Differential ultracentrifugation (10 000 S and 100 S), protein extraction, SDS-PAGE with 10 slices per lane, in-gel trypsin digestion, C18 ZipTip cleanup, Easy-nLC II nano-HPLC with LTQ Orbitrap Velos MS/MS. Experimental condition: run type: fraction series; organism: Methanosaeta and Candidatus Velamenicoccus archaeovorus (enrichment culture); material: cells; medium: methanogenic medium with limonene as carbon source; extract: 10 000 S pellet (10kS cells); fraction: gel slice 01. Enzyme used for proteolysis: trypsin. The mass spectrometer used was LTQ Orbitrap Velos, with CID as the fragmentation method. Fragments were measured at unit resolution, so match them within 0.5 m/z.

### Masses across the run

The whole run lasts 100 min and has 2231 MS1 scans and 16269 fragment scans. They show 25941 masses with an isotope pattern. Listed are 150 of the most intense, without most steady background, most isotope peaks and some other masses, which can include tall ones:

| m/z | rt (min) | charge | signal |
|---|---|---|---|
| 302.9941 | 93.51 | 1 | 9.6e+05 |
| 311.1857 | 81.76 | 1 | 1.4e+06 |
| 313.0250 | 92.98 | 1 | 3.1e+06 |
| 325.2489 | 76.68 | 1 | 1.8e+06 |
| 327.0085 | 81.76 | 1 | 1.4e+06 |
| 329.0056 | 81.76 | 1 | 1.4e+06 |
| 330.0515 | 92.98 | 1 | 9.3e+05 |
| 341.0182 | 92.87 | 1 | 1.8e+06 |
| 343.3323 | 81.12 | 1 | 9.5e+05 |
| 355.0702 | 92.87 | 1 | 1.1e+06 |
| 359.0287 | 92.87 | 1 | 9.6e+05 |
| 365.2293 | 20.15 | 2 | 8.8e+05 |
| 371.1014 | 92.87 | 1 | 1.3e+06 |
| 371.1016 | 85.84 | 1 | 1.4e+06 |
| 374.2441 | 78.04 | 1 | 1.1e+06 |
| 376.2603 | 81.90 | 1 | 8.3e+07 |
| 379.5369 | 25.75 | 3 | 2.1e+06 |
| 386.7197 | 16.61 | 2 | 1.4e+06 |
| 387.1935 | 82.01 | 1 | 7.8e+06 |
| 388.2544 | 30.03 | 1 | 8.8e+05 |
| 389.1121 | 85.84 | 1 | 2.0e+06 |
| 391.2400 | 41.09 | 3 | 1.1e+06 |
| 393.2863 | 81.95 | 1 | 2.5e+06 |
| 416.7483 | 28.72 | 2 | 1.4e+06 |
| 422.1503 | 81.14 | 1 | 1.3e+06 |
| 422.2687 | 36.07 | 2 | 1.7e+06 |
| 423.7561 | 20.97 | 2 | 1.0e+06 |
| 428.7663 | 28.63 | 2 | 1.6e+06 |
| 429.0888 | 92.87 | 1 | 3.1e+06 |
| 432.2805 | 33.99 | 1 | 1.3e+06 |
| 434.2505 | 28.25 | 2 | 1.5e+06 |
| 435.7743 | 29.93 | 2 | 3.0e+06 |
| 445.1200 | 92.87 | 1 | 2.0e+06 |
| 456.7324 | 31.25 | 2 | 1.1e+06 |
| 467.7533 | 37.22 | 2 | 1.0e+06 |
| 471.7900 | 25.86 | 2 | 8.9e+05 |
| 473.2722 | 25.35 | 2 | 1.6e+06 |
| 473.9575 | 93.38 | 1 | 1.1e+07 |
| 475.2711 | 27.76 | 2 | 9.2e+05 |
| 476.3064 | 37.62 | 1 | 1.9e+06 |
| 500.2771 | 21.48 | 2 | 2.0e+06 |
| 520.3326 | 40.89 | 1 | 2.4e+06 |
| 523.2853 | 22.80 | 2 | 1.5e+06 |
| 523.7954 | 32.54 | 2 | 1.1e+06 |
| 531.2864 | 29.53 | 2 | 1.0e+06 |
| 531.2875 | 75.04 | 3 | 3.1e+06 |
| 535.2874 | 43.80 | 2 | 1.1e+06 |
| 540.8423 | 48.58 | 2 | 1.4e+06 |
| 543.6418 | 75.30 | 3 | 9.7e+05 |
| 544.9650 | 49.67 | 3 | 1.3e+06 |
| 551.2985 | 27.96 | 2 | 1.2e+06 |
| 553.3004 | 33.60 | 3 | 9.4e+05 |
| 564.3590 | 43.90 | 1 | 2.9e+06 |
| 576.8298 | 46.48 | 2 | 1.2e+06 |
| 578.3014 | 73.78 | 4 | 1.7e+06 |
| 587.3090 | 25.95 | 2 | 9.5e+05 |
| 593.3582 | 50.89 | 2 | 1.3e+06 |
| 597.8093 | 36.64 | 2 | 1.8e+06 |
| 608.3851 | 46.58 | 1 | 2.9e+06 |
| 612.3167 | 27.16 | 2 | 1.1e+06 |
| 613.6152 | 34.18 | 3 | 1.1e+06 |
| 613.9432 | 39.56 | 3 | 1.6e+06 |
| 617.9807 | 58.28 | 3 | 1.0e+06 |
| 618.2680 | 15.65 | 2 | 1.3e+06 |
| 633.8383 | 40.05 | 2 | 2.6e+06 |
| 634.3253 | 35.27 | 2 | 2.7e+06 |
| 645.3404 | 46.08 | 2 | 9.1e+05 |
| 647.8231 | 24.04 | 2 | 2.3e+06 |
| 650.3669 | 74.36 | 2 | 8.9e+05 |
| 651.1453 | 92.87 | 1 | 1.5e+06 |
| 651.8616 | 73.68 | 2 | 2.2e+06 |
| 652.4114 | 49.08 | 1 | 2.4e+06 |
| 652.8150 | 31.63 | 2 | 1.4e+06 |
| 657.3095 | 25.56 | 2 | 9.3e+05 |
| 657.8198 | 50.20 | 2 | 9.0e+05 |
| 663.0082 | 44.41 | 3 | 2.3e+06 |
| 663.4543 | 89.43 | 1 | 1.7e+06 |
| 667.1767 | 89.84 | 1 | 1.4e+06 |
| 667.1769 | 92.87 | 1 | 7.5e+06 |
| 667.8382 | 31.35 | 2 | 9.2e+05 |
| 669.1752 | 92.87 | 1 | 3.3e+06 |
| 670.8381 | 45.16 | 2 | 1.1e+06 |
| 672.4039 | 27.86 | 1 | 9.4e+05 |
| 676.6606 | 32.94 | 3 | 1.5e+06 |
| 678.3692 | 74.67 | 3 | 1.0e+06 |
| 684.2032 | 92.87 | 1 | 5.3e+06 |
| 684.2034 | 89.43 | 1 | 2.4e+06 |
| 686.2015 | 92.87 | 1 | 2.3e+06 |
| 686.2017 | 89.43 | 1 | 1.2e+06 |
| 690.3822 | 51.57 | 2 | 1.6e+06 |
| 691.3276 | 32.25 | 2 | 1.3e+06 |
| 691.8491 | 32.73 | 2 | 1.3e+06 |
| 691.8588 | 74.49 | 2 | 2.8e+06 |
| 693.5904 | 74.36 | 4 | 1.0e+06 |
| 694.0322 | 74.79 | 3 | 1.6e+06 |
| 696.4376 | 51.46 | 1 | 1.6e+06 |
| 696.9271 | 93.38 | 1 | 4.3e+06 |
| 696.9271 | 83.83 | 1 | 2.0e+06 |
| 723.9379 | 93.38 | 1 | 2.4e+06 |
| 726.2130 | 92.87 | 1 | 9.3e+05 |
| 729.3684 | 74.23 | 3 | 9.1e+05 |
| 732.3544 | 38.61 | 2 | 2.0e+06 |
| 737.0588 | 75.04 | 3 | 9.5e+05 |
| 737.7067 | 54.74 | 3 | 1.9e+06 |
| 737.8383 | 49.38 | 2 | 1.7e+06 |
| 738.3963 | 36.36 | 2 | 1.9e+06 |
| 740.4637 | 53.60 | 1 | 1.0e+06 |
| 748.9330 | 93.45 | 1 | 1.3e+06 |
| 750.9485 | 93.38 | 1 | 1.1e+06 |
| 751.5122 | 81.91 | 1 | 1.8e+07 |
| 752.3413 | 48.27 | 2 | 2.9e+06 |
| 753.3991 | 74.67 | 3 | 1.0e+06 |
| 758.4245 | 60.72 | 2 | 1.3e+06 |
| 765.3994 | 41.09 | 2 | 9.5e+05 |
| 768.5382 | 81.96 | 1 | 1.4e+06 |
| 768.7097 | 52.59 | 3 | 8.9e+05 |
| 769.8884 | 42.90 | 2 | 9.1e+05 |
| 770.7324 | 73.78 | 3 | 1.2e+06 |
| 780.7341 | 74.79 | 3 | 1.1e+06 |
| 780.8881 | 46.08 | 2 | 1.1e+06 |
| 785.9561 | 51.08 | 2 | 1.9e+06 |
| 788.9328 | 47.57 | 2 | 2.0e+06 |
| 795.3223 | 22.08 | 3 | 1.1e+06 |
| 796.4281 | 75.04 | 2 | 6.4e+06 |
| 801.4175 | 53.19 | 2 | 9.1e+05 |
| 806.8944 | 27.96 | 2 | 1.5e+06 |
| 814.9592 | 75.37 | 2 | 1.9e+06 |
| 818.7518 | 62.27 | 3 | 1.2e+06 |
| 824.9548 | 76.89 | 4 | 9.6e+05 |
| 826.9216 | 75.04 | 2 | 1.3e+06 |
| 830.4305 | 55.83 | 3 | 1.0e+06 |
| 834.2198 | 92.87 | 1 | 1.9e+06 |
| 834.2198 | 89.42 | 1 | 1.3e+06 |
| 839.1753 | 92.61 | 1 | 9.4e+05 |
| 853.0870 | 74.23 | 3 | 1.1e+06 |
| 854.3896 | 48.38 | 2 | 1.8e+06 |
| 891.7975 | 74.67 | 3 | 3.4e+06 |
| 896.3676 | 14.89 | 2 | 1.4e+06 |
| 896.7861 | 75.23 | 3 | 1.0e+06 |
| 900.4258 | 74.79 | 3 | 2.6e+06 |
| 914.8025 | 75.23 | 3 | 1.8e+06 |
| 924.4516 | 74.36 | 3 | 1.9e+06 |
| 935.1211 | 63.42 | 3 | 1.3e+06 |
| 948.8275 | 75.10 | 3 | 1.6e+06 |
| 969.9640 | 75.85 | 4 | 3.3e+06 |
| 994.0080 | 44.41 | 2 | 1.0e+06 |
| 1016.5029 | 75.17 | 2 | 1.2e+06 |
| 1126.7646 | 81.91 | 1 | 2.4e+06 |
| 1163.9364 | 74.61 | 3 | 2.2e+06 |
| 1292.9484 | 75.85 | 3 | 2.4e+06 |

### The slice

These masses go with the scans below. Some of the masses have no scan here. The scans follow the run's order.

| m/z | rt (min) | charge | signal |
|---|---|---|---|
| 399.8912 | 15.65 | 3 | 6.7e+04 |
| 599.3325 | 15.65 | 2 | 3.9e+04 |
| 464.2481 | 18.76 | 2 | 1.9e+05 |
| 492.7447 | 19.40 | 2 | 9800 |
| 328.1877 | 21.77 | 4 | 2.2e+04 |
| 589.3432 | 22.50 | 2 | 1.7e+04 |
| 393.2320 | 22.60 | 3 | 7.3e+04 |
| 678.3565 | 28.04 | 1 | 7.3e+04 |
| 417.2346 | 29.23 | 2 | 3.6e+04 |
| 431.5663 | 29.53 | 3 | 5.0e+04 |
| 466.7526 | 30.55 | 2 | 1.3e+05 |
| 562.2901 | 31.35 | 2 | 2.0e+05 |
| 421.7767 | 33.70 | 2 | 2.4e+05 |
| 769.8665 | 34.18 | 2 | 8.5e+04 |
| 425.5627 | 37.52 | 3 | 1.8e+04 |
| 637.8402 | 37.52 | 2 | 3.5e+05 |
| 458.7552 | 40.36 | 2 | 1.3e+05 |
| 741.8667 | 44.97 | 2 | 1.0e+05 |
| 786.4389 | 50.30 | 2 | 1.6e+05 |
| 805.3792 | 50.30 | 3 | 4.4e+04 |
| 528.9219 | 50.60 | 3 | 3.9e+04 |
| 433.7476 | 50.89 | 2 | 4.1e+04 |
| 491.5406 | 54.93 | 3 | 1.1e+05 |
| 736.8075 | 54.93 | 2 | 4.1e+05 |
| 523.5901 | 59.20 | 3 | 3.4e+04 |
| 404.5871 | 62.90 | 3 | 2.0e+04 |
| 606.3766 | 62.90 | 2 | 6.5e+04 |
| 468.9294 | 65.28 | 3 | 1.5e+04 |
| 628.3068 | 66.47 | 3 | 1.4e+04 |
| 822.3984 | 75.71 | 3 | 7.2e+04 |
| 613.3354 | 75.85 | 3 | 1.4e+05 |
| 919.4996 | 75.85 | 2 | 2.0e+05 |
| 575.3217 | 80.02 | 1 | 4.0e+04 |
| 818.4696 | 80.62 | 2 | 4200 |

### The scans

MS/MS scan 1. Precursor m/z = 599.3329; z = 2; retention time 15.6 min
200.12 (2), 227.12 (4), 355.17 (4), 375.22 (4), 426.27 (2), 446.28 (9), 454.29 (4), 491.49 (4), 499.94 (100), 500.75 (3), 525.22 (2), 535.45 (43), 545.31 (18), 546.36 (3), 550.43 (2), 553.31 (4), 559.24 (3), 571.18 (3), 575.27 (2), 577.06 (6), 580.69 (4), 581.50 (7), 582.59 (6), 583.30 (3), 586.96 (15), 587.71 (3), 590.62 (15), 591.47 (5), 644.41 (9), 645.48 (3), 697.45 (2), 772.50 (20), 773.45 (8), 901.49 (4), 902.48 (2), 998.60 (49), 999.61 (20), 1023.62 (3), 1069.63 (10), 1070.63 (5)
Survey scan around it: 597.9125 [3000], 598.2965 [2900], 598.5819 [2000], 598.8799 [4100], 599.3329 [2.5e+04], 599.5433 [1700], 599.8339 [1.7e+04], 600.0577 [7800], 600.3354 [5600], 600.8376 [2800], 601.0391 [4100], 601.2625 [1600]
Ions assigned: 200.12 b2, 375.22 y3, 426.27 b4, 446.28 y4, 499.94 y9 2+, 535.45 y10 2+, 545.31 y5, 546.36 y5 M+1, 590.62 parent-H2O 2+, 644.41 y6, 645.48 y6 M+1, 772.50 y7, 773.45 y7 M+1, 901.49 y8, 902.48 y8 M+1, 998.60 y9, 999.61 y9 M+1, 1023.62 b10, 1069.63 y10, 1070.63 y10 M+1
ID: KAPEQVVAAER [99%]

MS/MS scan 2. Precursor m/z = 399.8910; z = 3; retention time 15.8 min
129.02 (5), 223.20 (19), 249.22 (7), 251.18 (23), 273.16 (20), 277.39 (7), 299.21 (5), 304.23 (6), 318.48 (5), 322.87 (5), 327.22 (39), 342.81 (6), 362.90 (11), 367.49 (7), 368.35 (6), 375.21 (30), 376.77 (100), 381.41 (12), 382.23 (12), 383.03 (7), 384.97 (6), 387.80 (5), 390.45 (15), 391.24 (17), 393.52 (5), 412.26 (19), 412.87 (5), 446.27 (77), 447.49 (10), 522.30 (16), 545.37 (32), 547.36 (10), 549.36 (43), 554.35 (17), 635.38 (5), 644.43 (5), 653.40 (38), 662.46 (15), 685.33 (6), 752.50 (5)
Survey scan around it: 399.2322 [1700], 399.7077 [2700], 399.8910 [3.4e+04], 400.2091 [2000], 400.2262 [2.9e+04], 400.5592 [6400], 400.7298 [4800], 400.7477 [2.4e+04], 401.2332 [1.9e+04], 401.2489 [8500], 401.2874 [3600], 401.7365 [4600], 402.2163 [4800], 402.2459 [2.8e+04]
Same neutral mass as scan 1, in a different charge state and at about the same time. Shared peaks include that scan's y3, y4, y5 and y6.
Ions assigned: 273.16 y5 2+, 304.23 y2, 322.87 y6 2+, 327.22 b6 2+, 375.21 y3, 376.77 b7 2+, 412.26 b8 2+, 446.27 y4, 545.37 y5, 554.35 b5, 635.38 b6-H2O, 644.43 y6, 653.40 b6, 752.50 b7
ID: KAPEQVVAAER [99%]

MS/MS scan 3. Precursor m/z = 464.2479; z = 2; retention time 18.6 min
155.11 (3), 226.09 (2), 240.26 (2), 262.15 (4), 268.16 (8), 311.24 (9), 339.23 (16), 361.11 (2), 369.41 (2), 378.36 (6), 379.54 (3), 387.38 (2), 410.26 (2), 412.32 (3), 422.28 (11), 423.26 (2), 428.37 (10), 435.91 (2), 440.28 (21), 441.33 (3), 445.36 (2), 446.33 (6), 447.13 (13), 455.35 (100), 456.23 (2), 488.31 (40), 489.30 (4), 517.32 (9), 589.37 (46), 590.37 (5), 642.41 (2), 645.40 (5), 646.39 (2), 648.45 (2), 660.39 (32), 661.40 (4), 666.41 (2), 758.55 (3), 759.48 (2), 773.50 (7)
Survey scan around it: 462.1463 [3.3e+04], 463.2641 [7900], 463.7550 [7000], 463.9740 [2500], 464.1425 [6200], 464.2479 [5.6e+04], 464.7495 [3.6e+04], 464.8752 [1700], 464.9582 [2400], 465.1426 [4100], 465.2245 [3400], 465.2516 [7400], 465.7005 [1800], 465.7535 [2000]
Ions assigned: 155.11 b2, 262.15 y2, 268.16 b3, 311.24 a4, 339.23 b4, 378.36 y7-H2O 2+, 412.32 a5, 422.28 b5-H2O, 423.26 b5-H2O M+1, 435.91 y8 2+, 440.28 b5, 441.33 b5 M+1, 455.35 parent-H2O 2+, 488.31 y4, 489.30 y4 M+1, 589.37 y5, 590.37 y5 M+1, 660.39 y6, 661.40 y6 M+1, 666.41 b7, 773.50 y7
ID: GPLATPESR [99%]

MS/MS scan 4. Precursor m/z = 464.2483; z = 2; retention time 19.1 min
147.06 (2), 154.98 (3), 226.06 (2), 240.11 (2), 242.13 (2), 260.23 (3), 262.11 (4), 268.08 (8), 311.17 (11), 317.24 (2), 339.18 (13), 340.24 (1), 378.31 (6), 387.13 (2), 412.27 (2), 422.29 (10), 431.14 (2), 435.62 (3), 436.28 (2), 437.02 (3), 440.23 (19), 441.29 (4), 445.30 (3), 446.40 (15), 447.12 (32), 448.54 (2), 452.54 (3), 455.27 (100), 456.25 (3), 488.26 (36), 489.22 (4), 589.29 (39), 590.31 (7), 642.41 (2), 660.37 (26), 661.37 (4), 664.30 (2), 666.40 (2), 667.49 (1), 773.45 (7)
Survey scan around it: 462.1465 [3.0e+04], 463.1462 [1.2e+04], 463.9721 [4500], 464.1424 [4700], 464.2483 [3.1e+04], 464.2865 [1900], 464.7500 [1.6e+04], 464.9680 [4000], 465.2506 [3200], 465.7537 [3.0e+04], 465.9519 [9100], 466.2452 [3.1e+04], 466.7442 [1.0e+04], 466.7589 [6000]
Same precursor as scan 3. The peaks in common include that scan's b3, b4, b5, y2, y4, y5, y6 and y7.
Ions assigned: 154.98 b2, 240.11 a3, 262.11 y2, 268.08 b3, 311.17 a4, 339.18 b4, 412.27 a5, 422.29 b5-H2O, 440.23 b5, 441.29 b5 M+1, 455.27 parent-H2O 2+, 488.26 y4, 489.22 y4 M+1, 589.29 y5, 590.31 y5 M+1, 660.37 y6, 661.37 y6 M+1, 773.45 y7
ID: GPLATPESR [99%]

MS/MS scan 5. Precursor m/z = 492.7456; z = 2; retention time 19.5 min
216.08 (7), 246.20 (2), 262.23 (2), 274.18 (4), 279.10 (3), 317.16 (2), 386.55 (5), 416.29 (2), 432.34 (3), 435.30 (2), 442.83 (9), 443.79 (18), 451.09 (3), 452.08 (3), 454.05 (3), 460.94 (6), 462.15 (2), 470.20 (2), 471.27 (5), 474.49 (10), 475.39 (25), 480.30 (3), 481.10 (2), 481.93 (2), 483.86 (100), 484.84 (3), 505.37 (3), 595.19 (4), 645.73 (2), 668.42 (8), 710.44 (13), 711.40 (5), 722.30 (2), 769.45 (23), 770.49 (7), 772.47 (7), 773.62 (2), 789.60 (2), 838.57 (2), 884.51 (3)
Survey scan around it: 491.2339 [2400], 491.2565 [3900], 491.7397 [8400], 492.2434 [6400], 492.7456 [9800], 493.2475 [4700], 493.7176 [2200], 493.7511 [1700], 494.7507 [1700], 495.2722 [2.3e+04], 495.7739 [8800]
Ions assigned: 216.08 b2, 246.20 y2, 317.16 b3, 480.30 b4, 483.86 parent-H2O 2+, 505.37 y4, 668.42 y5, 722.30 b6-NH3, 769.45 y6, 770.49 y6 M+1, 838.57 b7
ID: SQTYMQVK [75%]; other [25%]

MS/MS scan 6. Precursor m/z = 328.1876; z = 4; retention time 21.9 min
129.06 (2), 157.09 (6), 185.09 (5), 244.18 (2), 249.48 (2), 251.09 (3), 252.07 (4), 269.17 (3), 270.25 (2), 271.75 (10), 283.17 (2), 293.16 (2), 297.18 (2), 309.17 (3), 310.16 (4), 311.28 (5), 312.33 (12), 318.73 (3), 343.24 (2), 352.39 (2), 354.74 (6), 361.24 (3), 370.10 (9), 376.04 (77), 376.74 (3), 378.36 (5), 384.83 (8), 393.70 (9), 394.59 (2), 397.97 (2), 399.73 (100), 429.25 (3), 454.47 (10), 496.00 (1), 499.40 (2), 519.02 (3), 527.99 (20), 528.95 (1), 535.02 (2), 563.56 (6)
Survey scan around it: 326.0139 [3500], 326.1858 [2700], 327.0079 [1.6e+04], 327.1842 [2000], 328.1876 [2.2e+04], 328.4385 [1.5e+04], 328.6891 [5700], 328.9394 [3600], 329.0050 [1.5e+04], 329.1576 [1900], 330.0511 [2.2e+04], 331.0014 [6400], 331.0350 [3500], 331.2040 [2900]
Ions assigned: 157.09 a2, 185.09 b2, 271.75 y5 2+, 370.10 y10-H2O 3+, 376.04 y10 3+, 384.83 b7 2+, 393.70 y11-H2O 3+, 399.73 y11 3+, 429.25 y4, 454.47 y8 2+, 527.99 y9 2+, 563.56 y10 2+
ID: LAAM(+15.99)LHDIGKPK [99%]

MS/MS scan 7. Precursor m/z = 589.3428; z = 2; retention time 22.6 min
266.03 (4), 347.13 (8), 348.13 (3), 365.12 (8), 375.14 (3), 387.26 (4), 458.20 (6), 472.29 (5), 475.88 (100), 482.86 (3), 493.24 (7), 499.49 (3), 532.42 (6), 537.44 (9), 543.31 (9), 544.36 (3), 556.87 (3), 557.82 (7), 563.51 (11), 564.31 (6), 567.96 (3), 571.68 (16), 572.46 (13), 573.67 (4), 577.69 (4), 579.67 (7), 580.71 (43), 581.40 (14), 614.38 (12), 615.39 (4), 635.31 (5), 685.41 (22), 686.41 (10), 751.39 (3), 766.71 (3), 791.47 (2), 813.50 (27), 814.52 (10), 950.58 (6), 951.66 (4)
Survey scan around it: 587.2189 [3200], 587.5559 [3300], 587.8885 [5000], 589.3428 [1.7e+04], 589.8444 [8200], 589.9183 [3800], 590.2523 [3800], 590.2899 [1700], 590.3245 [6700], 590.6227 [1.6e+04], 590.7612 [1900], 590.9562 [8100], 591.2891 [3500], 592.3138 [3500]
Ions assigned: 347.13 b3-H2O, 365.12 b3, 387.26 y3, 475.88 y9 2+, 493.24 b4, 532.42 y10 2+, 543.31 y5, 544.36 y5 M+1, 564.31 b5, 580.71 parent-H2O 2+, 614.38 y6, 615.39 y6 M+1, 635.31 b6, 685.41 y7, 686.41 y7 M+1, 791.47 b8, 813.50 y8, 814.52 y8 M+1, 950.58 y9, 951.66 y9 M+1
ID: NLHQAAGVIVR [99%]

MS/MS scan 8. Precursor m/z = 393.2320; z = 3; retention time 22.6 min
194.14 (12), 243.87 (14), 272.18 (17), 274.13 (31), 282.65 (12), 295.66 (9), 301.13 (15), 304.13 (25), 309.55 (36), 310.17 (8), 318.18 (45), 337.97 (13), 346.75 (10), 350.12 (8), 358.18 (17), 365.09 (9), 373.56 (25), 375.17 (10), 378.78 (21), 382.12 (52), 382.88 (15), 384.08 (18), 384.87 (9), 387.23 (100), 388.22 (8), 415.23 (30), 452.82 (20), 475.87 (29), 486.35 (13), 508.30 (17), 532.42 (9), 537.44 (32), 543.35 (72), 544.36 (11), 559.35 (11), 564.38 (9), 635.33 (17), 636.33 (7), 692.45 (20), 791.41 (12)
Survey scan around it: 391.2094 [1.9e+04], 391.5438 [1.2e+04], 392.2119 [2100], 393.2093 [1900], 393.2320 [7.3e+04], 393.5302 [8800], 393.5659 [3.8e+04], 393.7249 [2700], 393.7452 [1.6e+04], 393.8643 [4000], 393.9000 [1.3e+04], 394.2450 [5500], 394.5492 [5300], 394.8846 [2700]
The same neutral mass as scan 7, in a different charge state and at about the same time. The peaks in common include scan 7's b3, b5, b6, b8, y3, y5, y9 2+ and y10 2+.
Ions assigned: 194.14 y3 2+, 243.87 y4 2+, 272.18 y5 2+, 274.13 y2, 282.65 b5 2+, 318.18 b6 2+, 346.75 b7 2+, 365.09 b3, 387.23 y3, 388.22 y3 M+1, 452.82 b9 2+, 475.87 y9 2+, 486.35 y4, 532.42 y10 2+, 543.35 y5, 544.36 y5 M+1, 564.38 b5, 635.33 b6, 636.33 b6 M+1, 692.45 b7, 791.41 b8
ID: NLHQAAGVIVR [99%]

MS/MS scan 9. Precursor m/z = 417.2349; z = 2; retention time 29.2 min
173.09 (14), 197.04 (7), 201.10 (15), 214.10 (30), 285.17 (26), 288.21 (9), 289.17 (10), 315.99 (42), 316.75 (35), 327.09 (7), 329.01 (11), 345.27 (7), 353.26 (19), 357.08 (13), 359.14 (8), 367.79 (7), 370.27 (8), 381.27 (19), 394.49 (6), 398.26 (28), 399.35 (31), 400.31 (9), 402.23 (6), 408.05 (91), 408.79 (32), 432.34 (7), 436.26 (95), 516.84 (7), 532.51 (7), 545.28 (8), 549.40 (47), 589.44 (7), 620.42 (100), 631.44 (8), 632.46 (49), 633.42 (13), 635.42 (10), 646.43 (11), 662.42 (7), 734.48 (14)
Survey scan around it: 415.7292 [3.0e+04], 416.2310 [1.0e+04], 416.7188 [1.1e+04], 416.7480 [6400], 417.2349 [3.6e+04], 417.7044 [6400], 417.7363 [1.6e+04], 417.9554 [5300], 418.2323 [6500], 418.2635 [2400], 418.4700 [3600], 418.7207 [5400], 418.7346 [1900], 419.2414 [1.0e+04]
Ions assigned: 197.04 b2-NH3, 214.10 b2, 285.17 b3, 289.17 y2, 367.79 y6 2+, 370.27 a4, 381.27 b4-NH3, 398.26 b4, 408.05 parent-H2O 2+, 436.26 y3, 545.28 b5, 549.40 y4, 620.42 y5, 631.44 a6, 734.48 y6
ID: VNALFNR [99%]

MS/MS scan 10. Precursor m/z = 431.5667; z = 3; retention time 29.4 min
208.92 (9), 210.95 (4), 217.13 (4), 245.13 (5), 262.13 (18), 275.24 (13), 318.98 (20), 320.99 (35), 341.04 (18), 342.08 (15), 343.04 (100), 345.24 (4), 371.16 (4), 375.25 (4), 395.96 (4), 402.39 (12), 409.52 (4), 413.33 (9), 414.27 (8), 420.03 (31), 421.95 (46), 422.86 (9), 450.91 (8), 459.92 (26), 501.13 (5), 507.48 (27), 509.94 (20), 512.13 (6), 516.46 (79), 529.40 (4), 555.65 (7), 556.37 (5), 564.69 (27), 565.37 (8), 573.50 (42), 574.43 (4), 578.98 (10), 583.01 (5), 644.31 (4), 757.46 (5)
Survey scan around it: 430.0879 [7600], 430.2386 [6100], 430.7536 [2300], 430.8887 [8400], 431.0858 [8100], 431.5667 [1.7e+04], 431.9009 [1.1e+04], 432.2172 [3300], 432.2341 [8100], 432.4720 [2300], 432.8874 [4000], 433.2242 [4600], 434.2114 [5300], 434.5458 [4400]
Ions assigned: 245.13 b2-NH3, 262.13 b2, 275.24 y2, 375.25 b3, 395.96 b7 2+, 402.39 y7 2+, 450.91 y8-H2O 2+, 459.92 y8 2+, 507.48 y9-H2O 2+, 509.94 b9 2+, 516.46 y9 2+, 573.50 y10 2+, 644.31 b6-H2O
ID: FNLN(+0.98)GDKLDKK [90%]

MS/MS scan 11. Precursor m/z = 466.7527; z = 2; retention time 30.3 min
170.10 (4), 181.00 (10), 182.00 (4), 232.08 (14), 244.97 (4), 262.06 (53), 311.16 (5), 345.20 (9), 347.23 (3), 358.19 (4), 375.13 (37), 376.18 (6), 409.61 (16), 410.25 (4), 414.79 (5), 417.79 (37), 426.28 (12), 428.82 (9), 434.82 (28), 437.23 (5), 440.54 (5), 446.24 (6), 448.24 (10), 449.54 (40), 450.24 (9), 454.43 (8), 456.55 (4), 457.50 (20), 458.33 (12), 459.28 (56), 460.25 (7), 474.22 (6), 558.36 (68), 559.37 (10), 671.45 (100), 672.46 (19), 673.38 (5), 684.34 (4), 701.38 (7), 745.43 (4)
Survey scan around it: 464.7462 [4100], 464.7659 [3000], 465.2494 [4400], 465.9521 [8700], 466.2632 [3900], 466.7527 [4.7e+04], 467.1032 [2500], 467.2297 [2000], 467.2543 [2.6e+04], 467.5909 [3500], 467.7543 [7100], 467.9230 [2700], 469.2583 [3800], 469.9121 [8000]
Ions assigned: 232.08 y2, 244.97 b2-NH3, 262.06 b2, 345.20 y3, 347.23 a3, 358.19 b3-NH3, 375.13 b3, 376.18 b3 M+1, 409.61 y7 2+, 446.24 a4, 459.28 y4, 460.25 y4 M+1, 474.22 b4, 558.36 y5, 559.37 y5 M+1, 671.45 y6, 672.46 y6 M+1, 684.34 b6-NH3, 701.38 b6
ID: NM(+15.99)LVNLGR [99%]

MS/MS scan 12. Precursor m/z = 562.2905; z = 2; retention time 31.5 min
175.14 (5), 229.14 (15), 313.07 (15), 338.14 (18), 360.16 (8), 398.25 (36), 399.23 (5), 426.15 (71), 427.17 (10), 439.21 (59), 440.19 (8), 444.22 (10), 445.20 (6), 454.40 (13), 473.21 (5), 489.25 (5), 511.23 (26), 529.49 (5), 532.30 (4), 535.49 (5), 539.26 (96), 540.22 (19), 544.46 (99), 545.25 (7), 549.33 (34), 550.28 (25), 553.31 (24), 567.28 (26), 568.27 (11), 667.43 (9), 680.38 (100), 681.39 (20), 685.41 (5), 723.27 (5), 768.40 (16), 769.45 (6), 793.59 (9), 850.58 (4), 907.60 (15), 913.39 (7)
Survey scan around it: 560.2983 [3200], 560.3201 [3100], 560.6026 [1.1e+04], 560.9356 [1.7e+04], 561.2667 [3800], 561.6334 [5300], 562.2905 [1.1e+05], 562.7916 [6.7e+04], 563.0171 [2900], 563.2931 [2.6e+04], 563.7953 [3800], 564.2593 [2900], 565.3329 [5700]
Ions assigned: 175.14 y1, 313.07 b4-H2O, 338.14 y2, 426.15 y7 2+ or b5-H2O, 439.21 y3, 440.19 y3 M+1, 444.22 b5, 454.40 y8 2+, 539.26 b6-H2O, 540.22 b6-H2O M+1, 549.33 y4-H2O, 553.31 parent-H2O 2+, 567.28 y4, 568.27 y4 M+1, 667.43 b7-H2O, 680.38 y5, 681.39 y5 M+1, 685.41 b7, 768.40 b8-H2O, 793.59 y6, 850.58 y7, 907.60 y8
ID: ESGGLIQTYR [99%]

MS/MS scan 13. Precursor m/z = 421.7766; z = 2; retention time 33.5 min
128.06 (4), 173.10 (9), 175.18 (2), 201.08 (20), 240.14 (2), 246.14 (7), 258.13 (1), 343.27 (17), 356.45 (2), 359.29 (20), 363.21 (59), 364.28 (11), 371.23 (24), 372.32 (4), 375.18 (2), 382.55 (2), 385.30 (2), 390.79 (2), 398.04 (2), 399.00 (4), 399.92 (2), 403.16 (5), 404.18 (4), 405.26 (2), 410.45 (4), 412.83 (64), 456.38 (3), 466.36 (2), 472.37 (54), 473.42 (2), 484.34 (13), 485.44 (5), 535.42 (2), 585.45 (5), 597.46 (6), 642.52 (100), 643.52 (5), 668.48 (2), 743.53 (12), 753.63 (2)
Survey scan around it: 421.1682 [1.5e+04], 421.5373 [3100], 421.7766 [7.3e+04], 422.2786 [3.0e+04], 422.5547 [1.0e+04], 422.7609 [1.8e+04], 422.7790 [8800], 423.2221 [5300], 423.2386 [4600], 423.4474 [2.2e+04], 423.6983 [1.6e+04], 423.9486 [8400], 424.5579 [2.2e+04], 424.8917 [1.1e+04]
Ions assigned: 173.10 a2, 175.18 y1, 201.08 b2, 240.14 b3-H2O, 246.14 y2, 343.27 a4, 359.29 y3, 371.23 b4, 412.83 parent-H2O 2+, 456.38 a5, 466.36 b5-H2O, 472.37 y4, 473.42 y4 M+1, 484.34 b5, 485.44 b5 M+1, 585.45 y5, 597.46 b6, 642.52 y6, 643.52 y6 M+1, 668.48 b7, 743.53 y7
ID: VTGILIAR [99%]

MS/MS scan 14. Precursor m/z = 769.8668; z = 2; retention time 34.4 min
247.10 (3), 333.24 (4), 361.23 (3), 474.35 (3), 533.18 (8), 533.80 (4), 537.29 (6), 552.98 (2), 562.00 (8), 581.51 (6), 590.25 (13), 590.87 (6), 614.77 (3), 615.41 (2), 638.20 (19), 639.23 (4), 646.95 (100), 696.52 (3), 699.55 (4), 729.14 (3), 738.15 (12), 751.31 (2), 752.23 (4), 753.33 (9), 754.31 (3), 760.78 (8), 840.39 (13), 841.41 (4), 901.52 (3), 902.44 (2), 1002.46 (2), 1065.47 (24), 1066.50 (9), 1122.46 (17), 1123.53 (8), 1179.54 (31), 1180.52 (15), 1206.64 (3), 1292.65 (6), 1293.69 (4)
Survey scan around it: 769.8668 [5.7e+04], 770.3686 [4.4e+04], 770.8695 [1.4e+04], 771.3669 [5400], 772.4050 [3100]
Ions assigned: 247.10 b2, 333.24 y3, 474.35 b5, 533.18 y10 2+, 537.29 y5, 562.00 y11 2+, 590.25 y12 2+, 638.20 y6, 639.23 y6 M+1, 646.95 y13 2+, 696.52 y14 2+, 699.55 b7, 753.33 y7, 754.31 y7 M+1, 840.39 y8, 841.41 y8 M+1, 901.52 b9, 1002.46 b10, 1065.47 y10, 1066.50 y10 M+1, 1122.46 y11, 1123.53 y11 M+1, 1179.54 y12, 1180.52 y12 M+1, 1206.64 b12, 1292.65 y13, 1293.69 y13 M+1
ID: FVIGGPQSDTGM(+15.99)TGR [99%]

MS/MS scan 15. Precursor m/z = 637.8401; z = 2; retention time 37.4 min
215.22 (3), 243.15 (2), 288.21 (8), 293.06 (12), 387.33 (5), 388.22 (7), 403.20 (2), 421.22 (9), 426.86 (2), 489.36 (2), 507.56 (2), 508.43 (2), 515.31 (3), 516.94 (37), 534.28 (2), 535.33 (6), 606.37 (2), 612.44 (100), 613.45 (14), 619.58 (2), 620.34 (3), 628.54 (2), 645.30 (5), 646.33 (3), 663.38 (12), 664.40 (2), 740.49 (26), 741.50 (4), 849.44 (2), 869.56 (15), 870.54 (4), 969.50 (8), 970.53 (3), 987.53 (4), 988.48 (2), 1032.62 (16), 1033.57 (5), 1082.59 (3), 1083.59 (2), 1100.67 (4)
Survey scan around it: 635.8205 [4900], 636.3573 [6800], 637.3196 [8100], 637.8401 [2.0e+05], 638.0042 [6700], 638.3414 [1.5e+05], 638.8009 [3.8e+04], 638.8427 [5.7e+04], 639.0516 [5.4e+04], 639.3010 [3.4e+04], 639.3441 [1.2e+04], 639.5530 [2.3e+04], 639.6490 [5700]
Ions assigned: 215.22 a2, 243.15 b2, 288.21 y2, 387.33 y3, 388.22 b3-H2O, 515.31 y4, 516.94 y8 2+, 535.33 b4, 612.44 y5, 613.45 y5 M+1, 645.30 b5-H2O, 663.38 b5, 664.40 b5 M+1, 740.49 y6, 741.50 y6 M+1, 869.56 y7, 969.50 b8-H2O, 987.53 b8, 988.48 b8 M+1, 1032.62 y8, 1033.57 y8 M+1, 1082.59 b9-H2O, 1100.67 b9
ID: EIYEQPQVLR [99%]

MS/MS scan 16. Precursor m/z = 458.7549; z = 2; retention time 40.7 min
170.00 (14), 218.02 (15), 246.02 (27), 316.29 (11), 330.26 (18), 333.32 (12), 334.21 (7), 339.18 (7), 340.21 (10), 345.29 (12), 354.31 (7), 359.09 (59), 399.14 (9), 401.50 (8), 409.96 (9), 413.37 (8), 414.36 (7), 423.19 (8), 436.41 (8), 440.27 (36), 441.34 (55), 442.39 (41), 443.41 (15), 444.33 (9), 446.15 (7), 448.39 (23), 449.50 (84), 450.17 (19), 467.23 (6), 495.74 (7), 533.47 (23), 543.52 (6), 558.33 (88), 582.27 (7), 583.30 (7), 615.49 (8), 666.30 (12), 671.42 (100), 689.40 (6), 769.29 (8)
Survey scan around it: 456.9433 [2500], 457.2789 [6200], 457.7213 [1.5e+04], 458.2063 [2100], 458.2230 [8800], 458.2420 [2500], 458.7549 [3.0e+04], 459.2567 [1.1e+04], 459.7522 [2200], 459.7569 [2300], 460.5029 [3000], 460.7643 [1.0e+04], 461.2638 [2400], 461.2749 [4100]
Against scan 11, this peptide measures about 16.00 Da lighter. The peaks in common include scan 11's y3, y5 and y6. Moved by the same mass: that scan's b2 to 246.02, b3 to 359.09.
Ions assigned: 218.02 a2, 246.02 b2, 345.29 y3, 359.09 b3, 440.27 b4-H2O, 449.50 parent-H2O 2+, 558.33 y5, 671.42 y6
ID: NMLVNLGR [90%]

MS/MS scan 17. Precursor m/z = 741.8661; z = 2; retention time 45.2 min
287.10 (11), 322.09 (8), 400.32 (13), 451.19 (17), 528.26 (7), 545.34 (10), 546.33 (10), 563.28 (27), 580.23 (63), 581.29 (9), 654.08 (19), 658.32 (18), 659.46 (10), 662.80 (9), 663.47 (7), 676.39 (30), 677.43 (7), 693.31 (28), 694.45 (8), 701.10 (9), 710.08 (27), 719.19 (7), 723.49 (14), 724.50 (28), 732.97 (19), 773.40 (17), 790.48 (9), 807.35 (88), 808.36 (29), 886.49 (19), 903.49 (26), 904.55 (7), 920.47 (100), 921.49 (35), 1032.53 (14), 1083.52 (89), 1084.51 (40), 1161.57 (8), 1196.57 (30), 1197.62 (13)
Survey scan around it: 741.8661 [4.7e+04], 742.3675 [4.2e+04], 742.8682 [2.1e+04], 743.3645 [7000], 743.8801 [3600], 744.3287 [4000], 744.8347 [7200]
Ions assigned: 287.10 b3, 322.09 y2, 400.32 b4, 451.19 y3, 545.34 b5-H2O, 546.33 b5-NH3, 563.28 b5, 580.23 y4, 581.29 y4 M+1, 658.32 b6-H2O, 659.46 b6-H2O M+1, 662.80 y10 2+, 676.39 b6, 677.43 b6 M+1, 693.31 y5, 694.45 y5 M+1, 732.97 parent-H2O 2+, 773.40 b7-NH3, 790.48 b7, 807.35 y6, 808.36 y6 M+1, 886.49 b8-NH3, 903.49 b8, 904.55 b8 M+1, 920.47 y7, 921.49 y7 M+1, 1032.53 b9, 1083.52 y8, 1084.51 y8 M+1, 1161.57 b10, 1196.57 y9, 1197.62 y9 M+1
ID: TGQLYLNIEEM(+15.99)R [99%]

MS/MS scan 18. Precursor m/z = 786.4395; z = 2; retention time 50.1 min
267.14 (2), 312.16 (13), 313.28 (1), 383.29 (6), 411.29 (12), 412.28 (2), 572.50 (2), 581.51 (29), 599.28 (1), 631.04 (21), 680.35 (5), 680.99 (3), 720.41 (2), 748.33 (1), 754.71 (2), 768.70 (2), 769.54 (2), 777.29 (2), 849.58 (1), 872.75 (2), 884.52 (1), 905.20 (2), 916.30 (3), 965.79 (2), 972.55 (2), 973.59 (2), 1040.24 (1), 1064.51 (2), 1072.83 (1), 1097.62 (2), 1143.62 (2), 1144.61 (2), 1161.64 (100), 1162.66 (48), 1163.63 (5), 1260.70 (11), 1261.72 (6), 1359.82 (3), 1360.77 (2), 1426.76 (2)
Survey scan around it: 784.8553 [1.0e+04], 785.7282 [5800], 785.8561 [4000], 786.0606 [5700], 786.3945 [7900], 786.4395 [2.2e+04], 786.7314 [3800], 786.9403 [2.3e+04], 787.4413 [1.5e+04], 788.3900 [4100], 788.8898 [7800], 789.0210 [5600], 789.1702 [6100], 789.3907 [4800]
Ions assigned: 312.16 b3, 383.29 a4, 411.29 b4, 412.28 b4 M+1, 572.50 y10-H2O 2+, 581.51 y10 2+ or a6, 631.04 y11 2+, 680.35 y12 2+, 720.41 y6, 1064.51 y9, 1143.62 y10-H2O, 1161.64 y10, 1162.66 y10 M+1, 1260.70 y11, 1261.72 y11 M+1, 1359.82 y12, 1360.77 y12 M+1
ID: VLVVPTNEELM(+15.99)IAK [90%]

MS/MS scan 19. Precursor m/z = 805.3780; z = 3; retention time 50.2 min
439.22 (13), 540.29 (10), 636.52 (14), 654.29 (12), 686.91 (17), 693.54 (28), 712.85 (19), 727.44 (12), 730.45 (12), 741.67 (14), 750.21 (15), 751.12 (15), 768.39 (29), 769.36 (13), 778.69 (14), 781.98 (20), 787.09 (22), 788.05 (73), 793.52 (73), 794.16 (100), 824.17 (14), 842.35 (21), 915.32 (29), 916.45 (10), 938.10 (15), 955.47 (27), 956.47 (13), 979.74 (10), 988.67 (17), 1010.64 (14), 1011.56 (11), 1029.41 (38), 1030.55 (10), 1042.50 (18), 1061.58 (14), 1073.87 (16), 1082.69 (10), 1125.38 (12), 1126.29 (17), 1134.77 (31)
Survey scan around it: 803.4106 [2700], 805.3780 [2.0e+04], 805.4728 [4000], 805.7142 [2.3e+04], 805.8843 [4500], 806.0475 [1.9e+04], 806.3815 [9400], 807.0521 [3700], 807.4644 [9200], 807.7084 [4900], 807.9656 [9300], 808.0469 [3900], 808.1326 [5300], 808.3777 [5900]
Ions assigned: 439.22 y3, 540.29 y4, 636.52 y10 2+, 654.29 y5, 686.91 y11 2+, 693.54 b12 2+, 727.44 b6, 730.45 y12 2+, 750.21 b13 2+ or y6-H2O, 768.39 y6, 769.36 y6 M+1, 787.09 y13 2+, 824.17 b14 2+, 842.35 b7, 915.32 y7, 916.45 y7 M+1, 938.10 b16 2+, 955.47 b8, 956.47 b8 M+1, 988.67 b17 2+, 1029.41 y8, 1030.55 y8 M+1, 1042.50 b9, 1082.69 y18 2+, 1134.77 b19 2+
ID: IHFTEVDLSTNQNFNNTYEK [99%]

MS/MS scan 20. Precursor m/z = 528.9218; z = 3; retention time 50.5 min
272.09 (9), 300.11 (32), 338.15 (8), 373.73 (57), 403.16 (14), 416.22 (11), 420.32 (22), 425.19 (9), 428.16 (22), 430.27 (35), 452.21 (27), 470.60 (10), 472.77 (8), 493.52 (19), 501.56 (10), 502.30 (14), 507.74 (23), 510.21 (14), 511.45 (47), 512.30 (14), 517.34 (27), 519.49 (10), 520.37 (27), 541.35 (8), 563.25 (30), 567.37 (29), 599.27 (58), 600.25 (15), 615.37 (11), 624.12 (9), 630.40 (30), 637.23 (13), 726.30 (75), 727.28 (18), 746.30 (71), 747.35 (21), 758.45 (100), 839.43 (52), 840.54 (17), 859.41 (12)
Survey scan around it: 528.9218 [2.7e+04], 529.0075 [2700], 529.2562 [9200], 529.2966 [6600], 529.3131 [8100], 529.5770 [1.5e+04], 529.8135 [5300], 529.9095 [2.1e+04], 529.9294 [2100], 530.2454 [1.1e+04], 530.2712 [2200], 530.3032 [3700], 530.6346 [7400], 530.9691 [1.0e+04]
Ions assigned: 300.11 y4 2+, 338.15 y2, 373.73 y5 2+, 420.32 b7 2+, 430.27 y6 2+, 452.21 y3, 511.45 y7 2+, 563.25 b5, 567.37 b9 2+, 599.27 y4, 600.25 y4 M+1, 615.37 b10-H2O 2+, 726.30 b6, 727.28 b6 M+1, 746.30 y5, 747.35 y5 M+1, 839.43 b7, 840.54 b7 M+1, 859.41 y6
ID: KGDYVYLFM(+15.99)NYR [99%]

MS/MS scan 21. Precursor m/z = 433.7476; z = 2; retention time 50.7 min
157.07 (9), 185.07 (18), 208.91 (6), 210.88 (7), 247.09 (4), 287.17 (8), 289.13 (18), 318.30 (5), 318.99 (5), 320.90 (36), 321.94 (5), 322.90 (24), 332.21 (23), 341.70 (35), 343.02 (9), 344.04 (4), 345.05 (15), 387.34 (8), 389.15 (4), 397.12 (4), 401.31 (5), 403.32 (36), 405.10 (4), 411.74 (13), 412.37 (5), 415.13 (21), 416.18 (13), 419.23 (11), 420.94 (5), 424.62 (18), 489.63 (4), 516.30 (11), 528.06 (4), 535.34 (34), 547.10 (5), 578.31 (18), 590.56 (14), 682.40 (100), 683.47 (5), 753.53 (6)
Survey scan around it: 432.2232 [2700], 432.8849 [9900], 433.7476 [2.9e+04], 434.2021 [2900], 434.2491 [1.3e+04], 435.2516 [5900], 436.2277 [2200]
Ions assigned: 157.07 a2 or y1-H2O, 185.07 b2, 289.13 y3, 332.21 b3, 341.70 y6 2+, 403.32 a4, 419.23 y4-NH3, 424.62 parent-H2O 2+, 535.34 y5, 578.31 b5, 682.40 y6, 683.47 y6 M+1, 753.53 y7
ID: LAFVFGGR [98%]

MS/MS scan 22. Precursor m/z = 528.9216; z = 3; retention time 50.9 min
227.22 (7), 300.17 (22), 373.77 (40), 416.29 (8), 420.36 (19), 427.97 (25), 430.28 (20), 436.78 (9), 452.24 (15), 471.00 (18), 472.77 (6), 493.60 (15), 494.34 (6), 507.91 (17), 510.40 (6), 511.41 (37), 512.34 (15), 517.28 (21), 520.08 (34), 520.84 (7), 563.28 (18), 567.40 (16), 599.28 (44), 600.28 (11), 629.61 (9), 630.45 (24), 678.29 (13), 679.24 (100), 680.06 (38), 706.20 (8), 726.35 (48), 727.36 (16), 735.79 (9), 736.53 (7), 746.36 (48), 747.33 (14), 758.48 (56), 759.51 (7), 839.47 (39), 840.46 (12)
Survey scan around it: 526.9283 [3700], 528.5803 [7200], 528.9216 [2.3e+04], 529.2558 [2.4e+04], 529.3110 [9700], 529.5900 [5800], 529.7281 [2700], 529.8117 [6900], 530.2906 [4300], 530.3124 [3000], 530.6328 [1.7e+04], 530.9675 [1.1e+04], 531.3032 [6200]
Same precursor as scan 20 and at about the same time. Recurring here: that scan's b7 2+, b9 2+, y3, y4, y4 2+, y5, y5 2+ and y6 2+.
Ions assigned: 300.17 y4 2+, 373.77 y5 2+, 420.36 b7 2+, 430.28 y6 2+, 452.24 y3, 563.28 b5, 567.40 b9 2+, 599.28 y4, 600.28 y4 M+1, 706.20 b11 2+, 726.35 b6, 727.36 b6 M+1, 746.36 y5, 747.33 y5 M+1, 839.47 b7, 840.46 b7 M+1
ID: KGDYVYLFM(+15.99)NYR [99%]

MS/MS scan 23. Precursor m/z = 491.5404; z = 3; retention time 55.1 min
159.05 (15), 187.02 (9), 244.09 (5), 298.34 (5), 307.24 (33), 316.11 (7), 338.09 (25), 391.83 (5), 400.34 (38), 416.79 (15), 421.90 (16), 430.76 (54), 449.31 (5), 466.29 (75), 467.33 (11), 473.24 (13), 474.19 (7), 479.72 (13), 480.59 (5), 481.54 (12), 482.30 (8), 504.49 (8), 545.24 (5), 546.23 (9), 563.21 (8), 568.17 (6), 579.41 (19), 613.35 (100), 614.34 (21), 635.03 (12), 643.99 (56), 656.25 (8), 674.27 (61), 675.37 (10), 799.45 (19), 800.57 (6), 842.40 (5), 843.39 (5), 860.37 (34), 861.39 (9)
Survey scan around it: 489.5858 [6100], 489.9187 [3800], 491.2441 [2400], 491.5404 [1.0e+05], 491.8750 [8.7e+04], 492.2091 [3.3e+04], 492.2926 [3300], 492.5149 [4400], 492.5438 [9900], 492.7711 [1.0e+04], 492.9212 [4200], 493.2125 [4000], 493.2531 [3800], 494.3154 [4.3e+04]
Ions assigned: 187.02 b2, 307.24 y4 2+, 316.11 b3, 338.09 y2 or b6 2+, 400.34 y5 2+, 421.90 b7-H2O 2+, 430.76 b7 2+, 449.31 y3-NH3, 466.29 y3, 467.33 y3 M+1, 504.49 b8 2+, 546.23 b5, 568.17 b9 2+, 579.41 y8 2+, 613.35 y4, 614.34 y4 M+1, 635.03 y9-H2O 2+, 643.99 y9 2+, 656.25 b6-H2O, 674.27 b6, 675.37 b6 M+1, 799.45 y5, 800.57 y5 M+1, 842.40 b7-H2O, 843.39 b7-NH3, 860.37 b7, 861.39 b7 M+1
ID: DAEDDQWFQYR [99%]

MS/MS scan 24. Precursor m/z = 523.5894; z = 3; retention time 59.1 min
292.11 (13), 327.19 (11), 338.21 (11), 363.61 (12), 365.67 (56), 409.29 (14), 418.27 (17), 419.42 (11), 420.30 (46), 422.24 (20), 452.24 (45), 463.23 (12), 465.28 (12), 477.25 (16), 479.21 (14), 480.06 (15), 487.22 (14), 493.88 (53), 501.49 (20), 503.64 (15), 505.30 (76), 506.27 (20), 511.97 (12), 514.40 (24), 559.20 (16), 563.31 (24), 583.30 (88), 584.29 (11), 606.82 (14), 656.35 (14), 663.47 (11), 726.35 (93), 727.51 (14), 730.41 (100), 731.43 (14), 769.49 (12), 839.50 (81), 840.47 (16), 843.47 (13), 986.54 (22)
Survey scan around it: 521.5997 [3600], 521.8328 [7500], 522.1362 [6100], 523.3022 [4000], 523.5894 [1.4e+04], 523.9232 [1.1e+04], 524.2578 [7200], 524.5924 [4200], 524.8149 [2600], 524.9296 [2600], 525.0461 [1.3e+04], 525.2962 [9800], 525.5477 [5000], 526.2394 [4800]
Relative to scan 22, the neutral mass is about 16.00 Da lighter. The peaks in common include scan 22's b5, b6, b7, b7 2+ and y3. Shifted by that mass, divided by the ion's charge: scan 22's b9 2+ to 559.20, y4 to 583.30, y5 to 730.41, y5 2+ to 365.67, y6 2+ to 422.24.
Ions assigned: 338.21 y2, 363.61 b6 2+, 365.67 y5 2+, 420.30 b7 2+, 422.24 y6 2+, 452.24 y3, 493.88 b8 2+, 503.64 y7 2+, 559.20 b9 2+, 563.31 b5, 583.30 y4, 584.29 y4 M+1, 726.35 b6, 727.51 b6 M+1, 730.41 y5, 731.43 y5 M+1, 839.50 b7, 840.47 b7 M+1, 843.47 y6, 986.54 b8
ID: KGDYVYLFMNYR [99%]

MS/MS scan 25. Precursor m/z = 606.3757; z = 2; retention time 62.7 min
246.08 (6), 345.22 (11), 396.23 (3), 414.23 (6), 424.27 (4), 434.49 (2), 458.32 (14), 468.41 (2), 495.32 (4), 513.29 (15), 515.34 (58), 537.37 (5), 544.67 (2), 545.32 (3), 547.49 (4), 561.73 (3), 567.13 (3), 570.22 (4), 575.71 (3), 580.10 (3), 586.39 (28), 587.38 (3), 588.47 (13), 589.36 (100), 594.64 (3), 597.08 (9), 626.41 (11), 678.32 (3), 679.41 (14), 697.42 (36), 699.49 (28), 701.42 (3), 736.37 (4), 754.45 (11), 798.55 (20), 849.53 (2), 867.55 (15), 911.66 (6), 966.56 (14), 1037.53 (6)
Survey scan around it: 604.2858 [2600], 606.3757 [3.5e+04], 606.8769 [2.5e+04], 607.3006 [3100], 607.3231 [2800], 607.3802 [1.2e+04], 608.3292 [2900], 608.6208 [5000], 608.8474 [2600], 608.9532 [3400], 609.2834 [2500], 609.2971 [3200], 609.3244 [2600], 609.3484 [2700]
Ions assigned: 246.08 y2, 345.22 y3, 396.23 b5-H2O, 414.23 b5, 458.32 y4, 495.32 b6-H2O, 513.29 b6, 515.34 y5, 586.39 y6, 587.38 y6 M+1, 626.41 b7, 679.41 b8-H2O, 697.42 b8, 699.49 y7, 736.37 b9-H2O, 754.45 b9, 798.55 y8, 849.53 b10-H2O, 867.55 b10, 911.66 y9, 966.56 b11, 1037.53 b12
ID: ASAALVLAGLVAR [99%]

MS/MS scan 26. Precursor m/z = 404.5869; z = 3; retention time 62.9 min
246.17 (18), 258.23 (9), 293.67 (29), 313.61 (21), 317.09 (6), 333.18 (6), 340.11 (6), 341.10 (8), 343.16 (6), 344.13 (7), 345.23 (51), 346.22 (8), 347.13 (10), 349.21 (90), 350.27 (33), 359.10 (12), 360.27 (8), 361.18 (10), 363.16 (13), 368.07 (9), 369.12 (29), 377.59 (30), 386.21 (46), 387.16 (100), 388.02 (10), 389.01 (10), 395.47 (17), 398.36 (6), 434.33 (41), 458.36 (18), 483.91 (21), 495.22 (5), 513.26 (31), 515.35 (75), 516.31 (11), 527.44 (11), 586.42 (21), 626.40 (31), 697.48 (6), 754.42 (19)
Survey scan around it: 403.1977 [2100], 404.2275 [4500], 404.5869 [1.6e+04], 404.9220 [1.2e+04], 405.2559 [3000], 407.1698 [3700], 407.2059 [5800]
Same neutral mass as scan 25, at another charge and at about the same time. Recurring here: that scan's b7, b8, b9, y2, y3, y4, y5 and y6.
Ions assigned: 246.17 y2, 258.23 y5 2+, 293.67 y6 2+, 313.61 b7 2+, 345.23 y3, 349.21 b8 2+, 377.59 b9 2+, 434.33 b10 2+, 458.36 y4, 483.91 b11 2+, 495.22 b6-H2O, 513.26 b6, 515.35 y5, 516.31 y5 M+1, 527.44 y11 2+, 586.42 y6, 626.40 b7, 697.48 b8, 754.42 b9
ID: ASAALVLAGLVAR [99%]

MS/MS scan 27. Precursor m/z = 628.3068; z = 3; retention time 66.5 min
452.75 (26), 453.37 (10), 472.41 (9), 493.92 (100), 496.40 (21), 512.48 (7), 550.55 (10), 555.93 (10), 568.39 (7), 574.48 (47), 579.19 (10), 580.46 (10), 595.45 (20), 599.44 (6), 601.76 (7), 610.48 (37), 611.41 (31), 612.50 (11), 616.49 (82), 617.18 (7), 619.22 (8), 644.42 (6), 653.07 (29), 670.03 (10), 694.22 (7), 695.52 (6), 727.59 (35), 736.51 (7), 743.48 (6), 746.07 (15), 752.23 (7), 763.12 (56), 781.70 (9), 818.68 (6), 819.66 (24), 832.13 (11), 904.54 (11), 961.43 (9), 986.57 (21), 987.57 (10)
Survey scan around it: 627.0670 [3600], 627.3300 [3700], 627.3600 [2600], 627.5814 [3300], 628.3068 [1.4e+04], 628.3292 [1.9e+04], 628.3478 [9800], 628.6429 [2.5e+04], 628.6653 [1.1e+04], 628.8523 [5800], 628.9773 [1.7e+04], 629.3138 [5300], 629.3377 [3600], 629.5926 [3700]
Ions assigned: no ion series assigned
ID: unidentified

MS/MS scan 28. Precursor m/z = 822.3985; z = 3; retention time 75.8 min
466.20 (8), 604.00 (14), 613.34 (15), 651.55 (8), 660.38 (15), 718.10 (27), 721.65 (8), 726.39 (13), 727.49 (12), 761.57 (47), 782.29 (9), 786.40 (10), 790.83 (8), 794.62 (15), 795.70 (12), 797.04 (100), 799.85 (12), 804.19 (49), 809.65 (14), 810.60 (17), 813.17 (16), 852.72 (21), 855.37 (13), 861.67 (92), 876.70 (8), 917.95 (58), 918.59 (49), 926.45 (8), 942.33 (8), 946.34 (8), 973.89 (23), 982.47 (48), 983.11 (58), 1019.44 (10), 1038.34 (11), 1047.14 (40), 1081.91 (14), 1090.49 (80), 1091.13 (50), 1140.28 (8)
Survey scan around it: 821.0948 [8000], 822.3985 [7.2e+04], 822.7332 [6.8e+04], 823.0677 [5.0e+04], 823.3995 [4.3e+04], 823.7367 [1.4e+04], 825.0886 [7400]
Ions assigned: 604.00 y10 2+, 613.34 b6-H2O, 651.55 y11-H2O 2+ or y5, 660.38 y11 2+, 718.10 y12 2+, 726.39 b7-H2O, 761.57 y13 2+, 797.04 y14 2+, 855.37 b8-H2O, 861.67 y15 2+, 917.95 y16 2+, 926.45 b9-H2O, 942.33 b18-H2O 2+, 982.47 y17 2+, 1047.14 y18 2+, 1090.49 y19 2+, 1140.28 y20 2+
ID: EGVSEELEASDIGTFLHSFLER [99%]

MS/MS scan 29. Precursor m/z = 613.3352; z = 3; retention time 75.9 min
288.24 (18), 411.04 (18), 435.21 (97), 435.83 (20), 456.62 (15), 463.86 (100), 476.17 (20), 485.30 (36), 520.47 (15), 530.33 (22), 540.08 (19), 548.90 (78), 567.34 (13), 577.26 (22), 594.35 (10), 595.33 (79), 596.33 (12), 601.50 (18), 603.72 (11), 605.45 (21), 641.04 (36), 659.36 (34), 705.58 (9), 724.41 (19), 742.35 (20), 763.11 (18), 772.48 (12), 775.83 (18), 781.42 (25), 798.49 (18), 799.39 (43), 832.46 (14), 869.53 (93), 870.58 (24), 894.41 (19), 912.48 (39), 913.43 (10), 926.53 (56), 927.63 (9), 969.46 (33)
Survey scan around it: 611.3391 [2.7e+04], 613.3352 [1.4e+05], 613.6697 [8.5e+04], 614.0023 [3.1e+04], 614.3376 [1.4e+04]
Ions assigned: 288.24 y2, 435.21 y7 2+, 456.62 b9 2+, 463.86 y8 2+, 485.30 b10 2+, 520.47 y9 2+, 530.33 y4, 548.90 y10 2+, 605.45 y11 2+, 641.04 y12 2+, 659.36 y5, 705.58 y13 2+, 724.41 b7-H2O, 742.35 b7, 763.11 y14 2+, 772.48 y6, 775.83 b15 2+, 781.42 b8-H2O, 798.49 y15 2+, 799.39 b8, 832.46 b16 2+, 869.53 y7, 870.58 y7 M+1, 894.41 b9-H2O, 912.48 b9, 913.43 b9 M+1, 926.53 y8, 927.63 y8 M+1, 969.46 b10
ID: ELADEALGLGPLEELLR [99%]

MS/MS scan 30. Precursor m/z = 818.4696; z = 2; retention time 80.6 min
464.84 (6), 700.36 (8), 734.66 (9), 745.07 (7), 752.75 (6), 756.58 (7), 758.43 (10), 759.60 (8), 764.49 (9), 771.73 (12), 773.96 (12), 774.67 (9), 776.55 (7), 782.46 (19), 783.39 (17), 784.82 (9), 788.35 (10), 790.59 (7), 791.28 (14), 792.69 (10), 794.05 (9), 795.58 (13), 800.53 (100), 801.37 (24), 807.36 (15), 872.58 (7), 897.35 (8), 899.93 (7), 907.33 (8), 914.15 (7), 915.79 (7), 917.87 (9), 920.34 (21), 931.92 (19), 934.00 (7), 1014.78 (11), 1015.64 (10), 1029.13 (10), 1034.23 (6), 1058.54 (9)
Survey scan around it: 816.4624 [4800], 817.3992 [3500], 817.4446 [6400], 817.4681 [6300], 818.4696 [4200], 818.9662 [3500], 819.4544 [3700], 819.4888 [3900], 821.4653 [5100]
Ions assigned: no ion series assigned
ID: no peptide assigned

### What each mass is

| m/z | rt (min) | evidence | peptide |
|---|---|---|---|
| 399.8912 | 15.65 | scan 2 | KAPEQVVAAER |
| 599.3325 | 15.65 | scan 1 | KAPEQVVAAER |
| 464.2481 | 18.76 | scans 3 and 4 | GPLATPESR |
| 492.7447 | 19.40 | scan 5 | SQTYMQVK (uncertain) |
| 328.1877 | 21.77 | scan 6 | LAAM(+15.99)LHDIGKPK |
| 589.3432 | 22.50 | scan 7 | NLHQAAGVIVR |
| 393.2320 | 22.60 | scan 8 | NLHQAAGVIVR |
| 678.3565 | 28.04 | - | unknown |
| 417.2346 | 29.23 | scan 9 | VNALFNR |
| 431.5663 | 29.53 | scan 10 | FNLN(+0.98)GDKLDKK |
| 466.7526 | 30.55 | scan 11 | NM(+15.99)LVNLGR |
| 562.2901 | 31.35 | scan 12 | ESGGLIQTYR |
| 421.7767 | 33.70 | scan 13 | VTGILIAR |
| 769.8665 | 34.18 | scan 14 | FVIGGPQSDTGM(+15.99)TGR |
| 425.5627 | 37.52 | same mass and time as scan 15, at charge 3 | EIYEQPQVLR |
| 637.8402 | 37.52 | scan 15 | EIYEQPQVLR |
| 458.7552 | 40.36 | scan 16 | NMLVNLGR |
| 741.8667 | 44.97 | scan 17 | TGQLYLNIEEM(+15.99)R |
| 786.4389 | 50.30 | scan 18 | VLVVPTNEELM(+15.99)IAK |
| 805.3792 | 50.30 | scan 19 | IHFTEVDLSTNQNFNNTYEK |
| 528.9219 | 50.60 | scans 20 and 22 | KGDYVYLFM(+15.99)NYR |
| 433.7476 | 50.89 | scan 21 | LAFVFGGR |
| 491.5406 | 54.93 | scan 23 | DAEDDQWFQYR |
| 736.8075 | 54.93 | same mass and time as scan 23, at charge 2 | DAEDDQWFQYR |
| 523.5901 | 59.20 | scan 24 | KGDYVYLFMNYR |
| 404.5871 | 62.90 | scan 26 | ASAALVLAGLVAR |
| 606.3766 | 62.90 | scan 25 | ASAALVLAGLVAR |
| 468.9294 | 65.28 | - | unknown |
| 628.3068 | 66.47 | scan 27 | unknown |
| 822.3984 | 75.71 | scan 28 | EGVSEELEASDIGTFLHSFLER |
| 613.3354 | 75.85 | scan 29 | ELADEALGLGPLEELLR |
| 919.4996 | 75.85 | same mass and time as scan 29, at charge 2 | ELADEALGLGPLEELLR |
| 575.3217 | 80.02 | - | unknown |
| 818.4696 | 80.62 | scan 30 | unknown |